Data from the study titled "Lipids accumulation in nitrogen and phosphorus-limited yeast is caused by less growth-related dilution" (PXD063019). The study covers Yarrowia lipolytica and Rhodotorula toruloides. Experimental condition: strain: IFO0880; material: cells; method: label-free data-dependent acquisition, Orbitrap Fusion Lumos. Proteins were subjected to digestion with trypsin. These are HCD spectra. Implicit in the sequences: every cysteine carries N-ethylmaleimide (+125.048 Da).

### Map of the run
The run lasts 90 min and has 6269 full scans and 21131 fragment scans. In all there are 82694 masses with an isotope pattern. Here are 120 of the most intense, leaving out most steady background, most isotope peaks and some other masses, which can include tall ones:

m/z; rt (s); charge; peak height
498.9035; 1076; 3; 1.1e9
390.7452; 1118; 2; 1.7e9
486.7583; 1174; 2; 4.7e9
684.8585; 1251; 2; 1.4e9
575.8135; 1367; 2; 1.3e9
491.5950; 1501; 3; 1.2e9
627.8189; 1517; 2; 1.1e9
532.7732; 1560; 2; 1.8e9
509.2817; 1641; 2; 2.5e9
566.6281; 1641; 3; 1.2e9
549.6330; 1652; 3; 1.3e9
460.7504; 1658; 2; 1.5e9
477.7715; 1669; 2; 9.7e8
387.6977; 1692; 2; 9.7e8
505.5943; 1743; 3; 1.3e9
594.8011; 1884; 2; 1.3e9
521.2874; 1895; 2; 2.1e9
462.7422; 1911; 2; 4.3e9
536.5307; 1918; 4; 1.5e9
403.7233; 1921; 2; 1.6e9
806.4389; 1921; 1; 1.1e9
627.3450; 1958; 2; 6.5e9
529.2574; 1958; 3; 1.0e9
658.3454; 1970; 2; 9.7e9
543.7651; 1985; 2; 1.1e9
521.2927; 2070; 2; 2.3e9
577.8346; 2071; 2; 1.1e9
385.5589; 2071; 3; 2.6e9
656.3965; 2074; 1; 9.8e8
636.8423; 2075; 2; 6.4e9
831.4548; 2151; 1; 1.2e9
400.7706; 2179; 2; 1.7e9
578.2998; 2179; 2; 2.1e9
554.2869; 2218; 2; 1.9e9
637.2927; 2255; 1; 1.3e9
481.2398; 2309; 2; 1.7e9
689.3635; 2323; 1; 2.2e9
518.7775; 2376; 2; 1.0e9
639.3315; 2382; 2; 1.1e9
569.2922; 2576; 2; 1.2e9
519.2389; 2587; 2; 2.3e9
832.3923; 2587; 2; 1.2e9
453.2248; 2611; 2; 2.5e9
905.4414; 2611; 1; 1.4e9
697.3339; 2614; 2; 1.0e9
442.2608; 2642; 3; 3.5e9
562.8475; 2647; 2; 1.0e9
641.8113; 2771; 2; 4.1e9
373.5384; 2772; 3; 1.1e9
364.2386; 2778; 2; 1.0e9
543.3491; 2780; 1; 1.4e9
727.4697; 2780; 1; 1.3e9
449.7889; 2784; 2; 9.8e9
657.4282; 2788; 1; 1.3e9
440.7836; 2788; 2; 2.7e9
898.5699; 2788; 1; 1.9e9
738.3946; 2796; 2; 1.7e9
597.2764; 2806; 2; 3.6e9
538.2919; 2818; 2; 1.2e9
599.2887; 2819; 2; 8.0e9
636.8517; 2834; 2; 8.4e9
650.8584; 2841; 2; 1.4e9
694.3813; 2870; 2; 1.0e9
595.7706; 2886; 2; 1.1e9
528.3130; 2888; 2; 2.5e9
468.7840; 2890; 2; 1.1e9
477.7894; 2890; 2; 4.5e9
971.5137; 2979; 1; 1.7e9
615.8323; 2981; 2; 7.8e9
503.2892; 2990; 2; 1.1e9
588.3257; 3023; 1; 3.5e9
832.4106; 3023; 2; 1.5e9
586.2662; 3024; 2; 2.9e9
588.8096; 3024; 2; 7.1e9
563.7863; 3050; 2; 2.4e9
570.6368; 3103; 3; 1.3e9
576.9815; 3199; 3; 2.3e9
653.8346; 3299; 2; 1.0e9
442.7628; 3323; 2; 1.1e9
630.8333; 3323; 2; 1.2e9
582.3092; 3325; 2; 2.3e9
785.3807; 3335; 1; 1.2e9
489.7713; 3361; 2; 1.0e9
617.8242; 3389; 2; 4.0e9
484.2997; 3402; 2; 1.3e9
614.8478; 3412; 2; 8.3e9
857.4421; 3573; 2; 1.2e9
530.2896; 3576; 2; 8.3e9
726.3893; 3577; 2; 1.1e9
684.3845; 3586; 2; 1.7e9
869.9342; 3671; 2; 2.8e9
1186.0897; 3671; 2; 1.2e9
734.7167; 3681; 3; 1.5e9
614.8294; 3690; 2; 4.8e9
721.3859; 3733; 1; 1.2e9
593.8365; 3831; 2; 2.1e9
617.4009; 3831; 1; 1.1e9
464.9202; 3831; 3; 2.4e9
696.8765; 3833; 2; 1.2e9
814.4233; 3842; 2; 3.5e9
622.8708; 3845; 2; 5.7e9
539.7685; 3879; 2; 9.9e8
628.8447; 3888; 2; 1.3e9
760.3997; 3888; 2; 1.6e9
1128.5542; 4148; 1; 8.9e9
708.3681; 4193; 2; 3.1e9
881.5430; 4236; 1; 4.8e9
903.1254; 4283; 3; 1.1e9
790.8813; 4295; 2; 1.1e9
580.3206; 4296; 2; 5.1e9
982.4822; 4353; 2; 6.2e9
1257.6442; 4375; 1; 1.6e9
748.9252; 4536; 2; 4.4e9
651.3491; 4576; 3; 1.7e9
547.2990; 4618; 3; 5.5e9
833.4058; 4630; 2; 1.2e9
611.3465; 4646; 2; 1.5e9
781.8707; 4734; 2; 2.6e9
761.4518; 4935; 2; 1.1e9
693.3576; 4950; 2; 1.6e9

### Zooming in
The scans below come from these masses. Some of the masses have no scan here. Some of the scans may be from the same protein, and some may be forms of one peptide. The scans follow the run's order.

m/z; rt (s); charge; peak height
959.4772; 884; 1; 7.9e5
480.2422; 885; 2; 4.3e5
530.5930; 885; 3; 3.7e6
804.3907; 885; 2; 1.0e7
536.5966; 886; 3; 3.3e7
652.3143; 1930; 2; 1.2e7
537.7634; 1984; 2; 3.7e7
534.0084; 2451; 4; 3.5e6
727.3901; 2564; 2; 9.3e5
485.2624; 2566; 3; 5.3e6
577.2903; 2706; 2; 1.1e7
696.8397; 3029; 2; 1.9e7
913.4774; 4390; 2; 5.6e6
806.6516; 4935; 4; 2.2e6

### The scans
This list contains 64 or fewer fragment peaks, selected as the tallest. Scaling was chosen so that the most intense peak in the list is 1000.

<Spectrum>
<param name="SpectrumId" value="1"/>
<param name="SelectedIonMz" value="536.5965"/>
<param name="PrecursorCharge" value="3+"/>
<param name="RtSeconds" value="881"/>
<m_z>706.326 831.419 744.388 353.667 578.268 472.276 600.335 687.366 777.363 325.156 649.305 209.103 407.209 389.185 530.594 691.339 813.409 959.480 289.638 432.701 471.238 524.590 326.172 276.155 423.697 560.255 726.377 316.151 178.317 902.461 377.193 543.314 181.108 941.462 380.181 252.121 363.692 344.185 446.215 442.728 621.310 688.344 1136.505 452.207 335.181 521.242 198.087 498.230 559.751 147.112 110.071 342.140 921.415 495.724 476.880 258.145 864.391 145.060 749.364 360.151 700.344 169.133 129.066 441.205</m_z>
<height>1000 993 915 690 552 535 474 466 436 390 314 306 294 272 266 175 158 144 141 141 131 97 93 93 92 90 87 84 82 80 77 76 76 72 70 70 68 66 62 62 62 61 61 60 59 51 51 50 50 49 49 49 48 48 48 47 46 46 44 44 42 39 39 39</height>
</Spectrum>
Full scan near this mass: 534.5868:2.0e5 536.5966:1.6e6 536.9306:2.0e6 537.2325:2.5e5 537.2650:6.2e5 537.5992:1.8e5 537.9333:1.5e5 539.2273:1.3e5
Call: HAPASGGAGASGSGAPVEK
ID confidence: 0.99
Protein: BY PROTMAP: gi|472588598|gb|EMS26070.1| thioredoxin family protein [Rhodosporidium toruloides NP11] gi|647396387|emb|CDR38528.1| RHTO0S03e10506g1_1 [Rhodosporidium toruloides] (FGENESH: predicted gene_1.435, A0A0K3C4L5)
Identified fragments: y1 147.112, y2 276.155, y4 472.276, y5 543.314, y6 600.335, y7 687.366, y7++ 344.185, y8 744.388, y9 831.419, y10 902.461, y11 959.480, y17++ 700.344, b2 209.103, b4 377.193, b6 521.242, b7 578.268, b7++ 289.638, b8 649.305, b8++ 325.156, b9 706.326, b9++ 353.667, b10 777.363, b10++ 389.185, b11 864.391, b11++ 432.701, b12 921.415, b15 1136.505, y2-H2O 258.145, y7-H2O++ 335.181, y8-H2O 726.377, y8-H2O++ 363.692, y9-H2O 813.409, y9-H2O++ 407.209, y10-H2O++ 442.728, y11-H2O 941.462, y11-H2O++ 471.238, y17-H2O++ 691.339, b5-H2O 446.215, b6-H2O++ 252.121, b7-H2O 560.255, b8-H2O++ 316.151, b10-H2O++ 380.181, b11-H2O++ 423.697, b12-H2O++ 452.207, b13-H2O++ 495.724, b15-H2O++ 559.751, a2 181.108, a8 621.310, a10 749.364, p-H2O+++ 530.594, internal-GA 129.066, internal-SG 145.060, internal-PVE 326.172, internal-PASGGA 441.205, immonium H 110.071

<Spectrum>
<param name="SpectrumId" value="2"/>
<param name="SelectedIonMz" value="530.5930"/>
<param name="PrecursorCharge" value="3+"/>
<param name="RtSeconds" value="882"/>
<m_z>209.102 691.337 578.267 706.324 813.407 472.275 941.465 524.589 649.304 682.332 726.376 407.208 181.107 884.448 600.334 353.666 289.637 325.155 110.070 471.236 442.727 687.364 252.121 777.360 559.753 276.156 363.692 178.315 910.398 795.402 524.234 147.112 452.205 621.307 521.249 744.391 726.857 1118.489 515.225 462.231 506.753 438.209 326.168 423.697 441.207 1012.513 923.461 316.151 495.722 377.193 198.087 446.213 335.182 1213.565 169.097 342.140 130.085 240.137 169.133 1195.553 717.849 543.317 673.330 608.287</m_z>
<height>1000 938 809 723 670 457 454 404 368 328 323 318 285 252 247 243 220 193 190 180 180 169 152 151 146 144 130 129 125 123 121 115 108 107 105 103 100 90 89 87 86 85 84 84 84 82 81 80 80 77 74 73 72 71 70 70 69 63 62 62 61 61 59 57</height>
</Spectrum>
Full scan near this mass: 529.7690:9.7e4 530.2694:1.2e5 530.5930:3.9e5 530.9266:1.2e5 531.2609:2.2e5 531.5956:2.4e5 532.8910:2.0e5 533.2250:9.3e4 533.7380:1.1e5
Relative to scan 1, the neutral mass is about 18.01 Da lighter. Shared peaks include scan 1's b10, y1, y2, y4, y5, y6, y7 and y8. Shifted by that mass, divided by the ion's charge: that scan's b11++ to 423.697, b15 to 1118.489, y9 to 813.407, y10 to 884.448, y11 to 941.465.
Call: HAPASGGAGAS[Dehydrated]GSGAPVEK
ID confidence: 0.85
Protein: BY PROTMAP: gi|472588598|gb|EMS26070.1| thioredoxin family protein [Rhodosporidium toruloides NP11] gi|647396387|emb|CDR38528.1| RHTO0S03e10506g1_1 [Rhodosporidium toruloides] (FGENESH: predicted gene_1.435, A0A0K3C4L5)
Identified fragments: y1 147.112, y2 276.156, y4 472.275, y5 543.317, y6 600.334, y7 687.364, y8 744.391, y9 813.407, y9++ 407.208, y10 884.448, y10++ 442.727, y11 941.465, y11++ 471.236, y12 1012.513, y12++ 506.753, y15 1213.565, y17++ 691.337, y18++ 726.857, b2 209.102, b4 377.193, b6 521.249, b7 578.267, b7++ 289.637, b8 649.304, b8++ 325.155, b9 706.324, b9++ 353.666, b10 777.360, b11++ 423.697, b12++ 452.205, b13++ 495.722, b14++ 524.234, b15 1118.489, b15++ 559.753, y1-NH3 130.085, y7-H2O++ 335.182, y8-H2O 726.376, y8-H2O++ 363.692, y9-H2O 795.402, y11-H2O 923.461, y11-H2O++ 462.231, y15-H2O 1195.553, y17-H2O++ 682.332, y18-H2O++ 717.849, b5-H2O 446.213, b6-H2O++ 252.121, b8-H2O++ 316.151, b14-H2O++ 515.225, a2 181.107, a8 621.307, p-H2O+++ 524.589, internal-AP 169.097, internal-GAS[Dehydrated] 198.087, internal-PVE 326.168, internal-PASGGA 441.207, immonium H 110.070

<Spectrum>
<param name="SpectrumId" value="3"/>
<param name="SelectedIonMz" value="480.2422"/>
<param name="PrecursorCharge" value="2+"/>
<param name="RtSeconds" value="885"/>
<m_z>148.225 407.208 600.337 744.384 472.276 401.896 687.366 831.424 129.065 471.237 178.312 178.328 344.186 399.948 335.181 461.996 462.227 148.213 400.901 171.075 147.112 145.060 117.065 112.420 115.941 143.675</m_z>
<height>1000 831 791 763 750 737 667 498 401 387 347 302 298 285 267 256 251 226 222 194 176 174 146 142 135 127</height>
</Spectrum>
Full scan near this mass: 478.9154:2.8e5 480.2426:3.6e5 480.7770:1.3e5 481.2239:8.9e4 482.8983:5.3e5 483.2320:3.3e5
Compared with scan 1, this peptide measures about 648.30 Da lighter. The two peak together, so the shorter may have broken off the longer in the ion source. Shared peaks include that scan's y1, y4, y6, y7, y7++, y8 and y9. Shifted by that mass: that scan's b10 to 129.065 (b2 here).
Call: GASGSGAPVEK
ID confidence: 0.99
Protein: BY PROTMAP: gi|472588598|gb|EMS26070.1| thioredoxin family protein [Rhodosporidium toruloides NP11] gi|647396387|emb|CDR38528.1| RHTO0S03e10506g1_1 [Rhodosporidium toruloides] (FGENESH: predicted gene_1.435, A0A0K3C4L5)
Identified fragments: y1 147.112, y4 472.276, y6 600.337, y7 687.366, y7++ 344.186, y8 744.384, y9 831.424, b2 129.065, y7-H2O++ 335.181, y9-H2O++ 407.208, p-H2O++ 471.237, internal-SG-CO 117.065, internal-SG 145.060

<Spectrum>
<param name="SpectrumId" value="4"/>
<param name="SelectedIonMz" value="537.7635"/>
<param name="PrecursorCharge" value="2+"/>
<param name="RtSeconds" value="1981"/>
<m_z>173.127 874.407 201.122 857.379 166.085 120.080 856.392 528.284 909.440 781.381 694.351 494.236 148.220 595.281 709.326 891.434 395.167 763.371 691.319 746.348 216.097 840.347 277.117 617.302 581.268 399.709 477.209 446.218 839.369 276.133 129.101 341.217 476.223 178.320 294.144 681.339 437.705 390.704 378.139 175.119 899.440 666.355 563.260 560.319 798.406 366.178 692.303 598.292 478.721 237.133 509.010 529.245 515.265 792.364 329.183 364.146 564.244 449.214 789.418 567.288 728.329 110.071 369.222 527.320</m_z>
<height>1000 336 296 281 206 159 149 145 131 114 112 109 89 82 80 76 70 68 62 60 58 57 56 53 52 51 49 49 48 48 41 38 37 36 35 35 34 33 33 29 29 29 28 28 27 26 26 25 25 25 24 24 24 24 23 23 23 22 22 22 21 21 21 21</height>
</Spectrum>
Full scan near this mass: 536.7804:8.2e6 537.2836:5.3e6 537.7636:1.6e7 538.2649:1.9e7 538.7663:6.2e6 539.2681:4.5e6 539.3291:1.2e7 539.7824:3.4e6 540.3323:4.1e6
Call: TVQEHVSQF
ID confidence: 0.99
Protein: ATP synthase subunit alpha (AAT19DRAFT_16359, A0A2T0A358)
Identified fragments: y1 166.085, y2 294.144, y5 617.302, y6 746.348, y7 874.407, y7++ 437.705, b2 201.122, b3 329.183, b5 595.281, b6 694.351, b7 781.381, b8 909.440, y2-H2O 276.133, y2-NH3 277.117, y3-NH3 364.146, y6-H2O 728.329, y7-H2O 856.392, y7-NH3 857.379, y8-NH3++ 478.721, b7-H2O 763.371, b8-H2O 891.434, b8-H2O++ 446.218, a2 173.127, a5 567.288, a6 666.355, p-NH3++ 529.245, internal-SQ 216.097, internal-HV 237.133, internal-EHV 366.178, internal-QEH 395.167, internal-VQEH 494.236, immonium H 110.071, immonium F 120.080

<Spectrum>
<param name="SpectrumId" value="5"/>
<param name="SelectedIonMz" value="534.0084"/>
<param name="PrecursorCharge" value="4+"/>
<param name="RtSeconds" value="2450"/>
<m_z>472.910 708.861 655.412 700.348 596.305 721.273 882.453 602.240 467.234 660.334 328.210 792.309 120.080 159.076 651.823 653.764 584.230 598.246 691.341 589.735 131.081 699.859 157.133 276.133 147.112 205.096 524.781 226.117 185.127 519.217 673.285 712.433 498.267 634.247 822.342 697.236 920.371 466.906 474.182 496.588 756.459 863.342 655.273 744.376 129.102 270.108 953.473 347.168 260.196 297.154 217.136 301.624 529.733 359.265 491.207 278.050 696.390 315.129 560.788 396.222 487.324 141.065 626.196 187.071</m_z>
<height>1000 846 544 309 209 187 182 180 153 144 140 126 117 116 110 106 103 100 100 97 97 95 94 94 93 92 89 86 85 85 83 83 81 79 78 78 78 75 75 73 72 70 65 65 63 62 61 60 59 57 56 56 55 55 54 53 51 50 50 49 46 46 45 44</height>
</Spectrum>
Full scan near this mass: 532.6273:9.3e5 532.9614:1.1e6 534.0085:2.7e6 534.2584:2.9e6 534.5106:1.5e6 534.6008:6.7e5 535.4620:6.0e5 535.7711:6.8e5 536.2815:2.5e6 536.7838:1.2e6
Call: ASEGEQAPQAGQQATPAQVLK, carrying an aluminium ion in place of three protons (+23.958 Da) at an undetermined site
ID confidence: 0.40
Protein: RHTO0S04e00188g1_1 (RHTO0S_04e00188g, A0A061AN85), if the peptide is right
Identified fragments: y1 147.112, y2 260.196, y3 359.265, y4 487.324, y6 655.412, y6++ 328.210, y7 756.459, b2 159.076, b6 626.196, b7 697.236, y1-H2O 129.102, b2-H2O 141.065, a2 131.081

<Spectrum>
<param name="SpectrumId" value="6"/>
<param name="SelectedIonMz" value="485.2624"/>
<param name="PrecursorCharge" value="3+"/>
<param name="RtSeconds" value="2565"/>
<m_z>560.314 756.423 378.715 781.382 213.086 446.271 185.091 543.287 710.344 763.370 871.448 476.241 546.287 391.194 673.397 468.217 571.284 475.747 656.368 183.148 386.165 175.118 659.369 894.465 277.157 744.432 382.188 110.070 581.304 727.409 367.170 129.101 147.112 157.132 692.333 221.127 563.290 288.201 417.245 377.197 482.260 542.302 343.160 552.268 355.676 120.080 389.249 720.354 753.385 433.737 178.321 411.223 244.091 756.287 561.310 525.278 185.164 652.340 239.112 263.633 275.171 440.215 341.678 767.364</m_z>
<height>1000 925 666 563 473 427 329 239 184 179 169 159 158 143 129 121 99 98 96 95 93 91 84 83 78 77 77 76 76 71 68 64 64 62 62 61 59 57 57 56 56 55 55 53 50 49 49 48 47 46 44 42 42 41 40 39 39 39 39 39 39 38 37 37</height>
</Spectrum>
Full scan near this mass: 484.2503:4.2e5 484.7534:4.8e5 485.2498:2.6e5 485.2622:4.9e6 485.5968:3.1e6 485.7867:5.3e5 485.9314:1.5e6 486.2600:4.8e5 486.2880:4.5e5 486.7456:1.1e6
Call: TQHTLEALNGTLR
ID confidence: 0.99
Protein: Costars-domain containing protein (FGENESH: predicted gene_11.24, A0A0K3CLT4)
Identified fragments: y1 175.118, y2 288.201, y3 389.249, y4 446.271, y5 560.314, y6 673.397, y7 744.432, b3 367.170, b4 468.217, b5 581.304, b6 710.344, b6++ 355.676, b7 781.382, b7++ 391.194, b8 894.465, y5-H2O 542.302, y5-NH3 543.287, y6-NH3 656.368, y7-NH3 727.409, b2-NH3 213.086, b5-H2O 563.290, b6-H2O 692.333, b7-H2O 763.370, b7-H2O++ 382.188, a7 753.385, internal-HT 239.112, immonium H 110.070

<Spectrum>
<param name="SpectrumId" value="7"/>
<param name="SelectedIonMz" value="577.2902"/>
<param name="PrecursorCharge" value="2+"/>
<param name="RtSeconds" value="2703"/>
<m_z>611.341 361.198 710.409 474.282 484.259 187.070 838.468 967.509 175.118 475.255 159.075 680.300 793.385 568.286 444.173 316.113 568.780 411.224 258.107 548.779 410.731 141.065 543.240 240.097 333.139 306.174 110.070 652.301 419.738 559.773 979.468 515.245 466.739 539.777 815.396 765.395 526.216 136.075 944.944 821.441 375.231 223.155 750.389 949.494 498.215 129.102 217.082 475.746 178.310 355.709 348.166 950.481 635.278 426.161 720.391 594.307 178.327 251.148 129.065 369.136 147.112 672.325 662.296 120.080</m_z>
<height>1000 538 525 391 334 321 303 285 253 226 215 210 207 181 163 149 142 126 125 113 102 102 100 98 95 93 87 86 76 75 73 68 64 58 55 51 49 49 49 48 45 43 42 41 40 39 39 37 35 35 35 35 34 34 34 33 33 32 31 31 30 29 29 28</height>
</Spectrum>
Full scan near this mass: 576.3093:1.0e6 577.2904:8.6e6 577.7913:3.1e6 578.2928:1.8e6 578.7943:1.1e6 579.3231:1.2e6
Call: no peptide assigned

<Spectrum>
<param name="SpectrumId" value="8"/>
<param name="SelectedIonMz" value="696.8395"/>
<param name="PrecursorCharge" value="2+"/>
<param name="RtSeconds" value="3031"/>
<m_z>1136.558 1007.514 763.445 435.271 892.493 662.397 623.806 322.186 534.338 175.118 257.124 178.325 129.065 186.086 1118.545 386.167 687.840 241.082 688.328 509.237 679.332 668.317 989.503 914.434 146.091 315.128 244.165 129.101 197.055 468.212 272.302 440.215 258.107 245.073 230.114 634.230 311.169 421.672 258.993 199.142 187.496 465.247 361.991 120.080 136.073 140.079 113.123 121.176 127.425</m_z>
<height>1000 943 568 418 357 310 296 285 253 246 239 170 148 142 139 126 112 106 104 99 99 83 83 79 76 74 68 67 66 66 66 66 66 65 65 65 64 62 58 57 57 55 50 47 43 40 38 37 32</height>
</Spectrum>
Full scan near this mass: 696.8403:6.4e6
Call: AGQEDETQVLFR
ID confidence: 0.99
Protein: DNA 3'-5' helicase (FGENESH: predicted gene_14.2, A0A0K3CTP2)
Identified fragments: y1 175.118, y2 322.186, y3 435.271, y4 534.338, y5 662.397, y6 763.445, y7 892.493, y8 1007.514, y9 1136.558, b2 129.065, b3 257.124, b4 386.167, y8-H2O 989.503, y9-H2O 1118.545, y10-H2O++ 623.806, p-H2O++ 687.840, p-NH3++ 688.328, internal-GQ 186.086, internal-TQ 230.114, internal-QE 258.107, internal-GQE 315.128, immonium F 120.080

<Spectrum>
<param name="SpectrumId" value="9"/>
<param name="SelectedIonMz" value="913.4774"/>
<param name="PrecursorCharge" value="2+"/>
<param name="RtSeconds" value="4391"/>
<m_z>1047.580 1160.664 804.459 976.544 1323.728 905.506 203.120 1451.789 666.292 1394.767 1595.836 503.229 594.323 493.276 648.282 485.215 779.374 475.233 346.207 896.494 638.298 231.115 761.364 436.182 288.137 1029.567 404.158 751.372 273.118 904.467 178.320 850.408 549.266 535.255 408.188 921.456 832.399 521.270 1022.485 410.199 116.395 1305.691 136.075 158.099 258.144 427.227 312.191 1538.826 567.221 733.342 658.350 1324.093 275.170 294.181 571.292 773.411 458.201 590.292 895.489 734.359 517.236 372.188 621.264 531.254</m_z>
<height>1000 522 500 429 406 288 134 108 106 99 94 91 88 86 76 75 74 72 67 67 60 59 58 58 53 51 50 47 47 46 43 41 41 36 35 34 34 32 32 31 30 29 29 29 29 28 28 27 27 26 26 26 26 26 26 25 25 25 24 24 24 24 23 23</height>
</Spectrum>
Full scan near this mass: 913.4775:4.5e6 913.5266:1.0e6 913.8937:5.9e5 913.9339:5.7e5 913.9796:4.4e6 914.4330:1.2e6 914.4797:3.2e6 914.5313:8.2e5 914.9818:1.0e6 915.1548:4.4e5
Call: MVGSGAYIAATPLTFAQK
ID confidence: 0.99
Protein: BY PROTMAP: gi|342321546|gb|EGU13479.1| D-amino-acid oxidase [Rhodotorula glutinis ATCC 204091] (FGENESH: predicted gene_8.264, A0A0K3CHW6)
Identified fragments: y2 275.170, y3 346.207, y4 493.276, y5 594.323, y7 804.459, y8 905.506, y9 976.544, y10 1047.580, y11 1160.664, y12 1323.728, y13 1394.767, y14 1451.789, y15 1538.826, y16 1595.836, b2 231.115, b3 288.137, b6 503.229, b7 666.292, b8 779.374, b9 850.408, b10 921.456, y2-NH3 258.144, y10-H2O 1029.567, b6-H2O 485.215, b7-H2O 648.282, b8-H2O 761.364, b9-H2O 832.399, a2 203.120, a6 475.233, a7 638.298, p-H2O++ 904.467, internal-GSGA 273.118, internal-TPL-H2O 294.181, internal-TPL 312.191, internal-PLTFAQ 658.350, immonium Y 136.075

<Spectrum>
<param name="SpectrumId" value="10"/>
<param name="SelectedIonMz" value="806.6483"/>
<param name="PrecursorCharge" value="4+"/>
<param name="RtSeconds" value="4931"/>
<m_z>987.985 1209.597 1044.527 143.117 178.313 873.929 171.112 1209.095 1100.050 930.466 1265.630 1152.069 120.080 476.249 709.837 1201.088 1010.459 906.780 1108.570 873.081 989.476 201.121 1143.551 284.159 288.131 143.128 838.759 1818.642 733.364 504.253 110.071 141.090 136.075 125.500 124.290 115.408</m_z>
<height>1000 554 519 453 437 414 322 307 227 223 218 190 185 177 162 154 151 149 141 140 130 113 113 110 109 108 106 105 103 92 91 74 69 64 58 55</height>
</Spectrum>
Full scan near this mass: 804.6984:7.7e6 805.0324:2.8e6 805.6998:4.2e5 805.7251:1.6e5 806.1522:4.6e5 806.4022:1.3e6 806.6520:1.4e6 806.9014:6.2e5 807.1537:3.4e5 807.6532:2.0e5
Call: GLEGFTSLN[Deamidated]SQIDLSQIHCLNEAAGHTIK via the M+1 peak
ID confidence: 0.75
Other possibilities: GLEGFTSLNSQIDLSQIHCLNEAAGHTIK via the M+2 peak (0.15)
Either deamidation, or the instrument picked a heavier isotope.
Protein: BY PROTMAP: gi|472588598|gb|EMS26070.1| thioredoxin family protein [Rhodosporidium toruloides NP11] gi|647396387|emb|CDR38528.1| RHTO0S03e10506g1_1 [Rhodosporidium toruloides] (FGENESH: predicted gene_1.435, A0A0K3C4L5)
Identified fragments (top candidate): y12++ 709.837, y15++ 873.929, y16++ 930.466, y17++ 987.985, y18++ 1044.527, y19++ 1108.570, y20++ 1152.069, y21++ 1209.597, b2 171.112, b5 504.253, y19-NH3++ 1100.050, y20-NH3++ 1143.551, y21-NH3++ 1201.088, a2 143.117, a5 476.249, internal-SL 201.121, immonium H 110.071, immonium F 120.080

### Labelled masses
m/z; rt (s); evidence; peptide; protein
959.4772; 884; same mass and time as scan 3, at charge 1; GASGSGAPVEK; BY PROTMAP: gi|472588598|gb|EMS26070.1| thioredoxin family protein [Rhodosporidium toruloides NP11] gi|647396387|emb|CDR38528.1| RHTO0S03e10506g1_1 [Rhodosporidium toruloides] (A0A0K3C4L5)
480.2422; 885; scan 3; GASGSGAPVEK; BY PROTMAP: gi|472588598|gb|EMS26070.1| thioredoxin family protein [Rhodosporidium toruloides NP11] gi|647396387|emb|CDR38528.1| RHTO0S03e10506g1_1 [Rhodosporidium toruloides] (A0A0K3C4L5)
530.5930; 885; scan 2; HAPASGGAGAS[Dehydrated]GSGAPVEK; BY PROTMAP: gi|472588598|gb|EMS26070.1| thioredoxin family protein [Rhodosporidium toruloides NP11] gi|647396387|emb|CDR38528.1| RHTO0S03e10506g1_1 [Rhodosporidium toruloides] (A0A0K3C4L5)
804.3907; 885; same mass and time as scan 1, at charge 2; HAPASGGAGASGSGAPVEK; BY PROTMAP: gi|472588598|gb|EMS26070.1| thioredoxin family protein [Rhodosporidium toruloides NP11] gi|647396387|emb|CDR38528.1| RHTO0S03e10506g1_1 [Rhodosporidium toruloides] (A0A0K3C4L5)
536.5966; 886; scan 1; HAPASGGAGASGSGAPVEK; BY PROTMAP: gi|472588598|gb|EMS26070.1| thioredoxin family protein [Rhodosporidium toruloides NP11] gi|647396387|emb|CDR38528.1| RHTO0S03e10506g1_1 [Rhodosporidium toruloides] (A0A0K3C4L5)
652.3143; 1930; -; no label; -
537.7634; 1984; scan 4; TVQEHVSQF; ATP synthase subunit alpha (A0A2T0A358)
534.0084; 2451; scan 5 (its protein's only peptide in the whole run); ASEGEQAPQAGQQATPAQVLK + an aluminium ion in place of three protons (+23.958 Da) (site open) (only a guess); RHTO0S04e00188g1_1 (A0A061AN85), if the peptide is right (rests on one peptide)
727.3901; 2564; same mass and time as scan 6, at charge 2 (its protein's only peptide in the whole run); TQHTLEALNGTLR; Costars-domain containing protein (A0A0K3CLT4) (rests on one peptide)
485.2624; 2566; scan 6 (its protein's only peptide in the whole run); TQHTLEALNGTLR; Costars-domain containing protein (A0A0K3CLT4) (rests on one peptide)
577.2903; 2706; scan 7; no label; -
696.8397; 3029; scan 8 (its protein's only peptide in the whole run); AGQEDETQVLFR; DNA 3'-5' helicase (A0A0K3CTP2) (rests on one peptide)
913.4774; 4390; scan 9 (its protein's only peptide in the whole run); MVGSGAYIAATPLTFAQK; BY PROTMAP: gi|342321546|gb|EGU13479.1| D-amino-acid oxidase [Rhodotorula glutinis ATCC 204091] (A0A0K3CHW6) (rests on one peptide)
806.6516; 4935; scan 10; GLEGFTSLN[Deamidated]SQIDLSQIHCLNEAAGHTIK via the M+1 peak (uncertain); BY PROTMAP: gi|472588598|gb|EMS26070.1| thioredoxin family protein [Rhodosporidium toruloides NP11] gi|647396387|emb|CDR38528.1| RHTO0S03e10506g1_1 [Rhodosporidium toruloides] (A0A0K3C4L5)

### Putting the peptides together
- Scans 1, 2, 3 and 10: 3 peptides of BY PROTMAP: gi|472588598|gb|EMS26070.1| thioredoxin family protein [Rhodosporidium toruloides NP11] gi|647396387|emb|CDR38528.1| RHTO0S03e10506g1_1 [Rhodosporidium toruloides] (FGENESH: predicted gene_1.435, A0A0K3C4L5). These scans cover residues 105-152 of its 291 residues.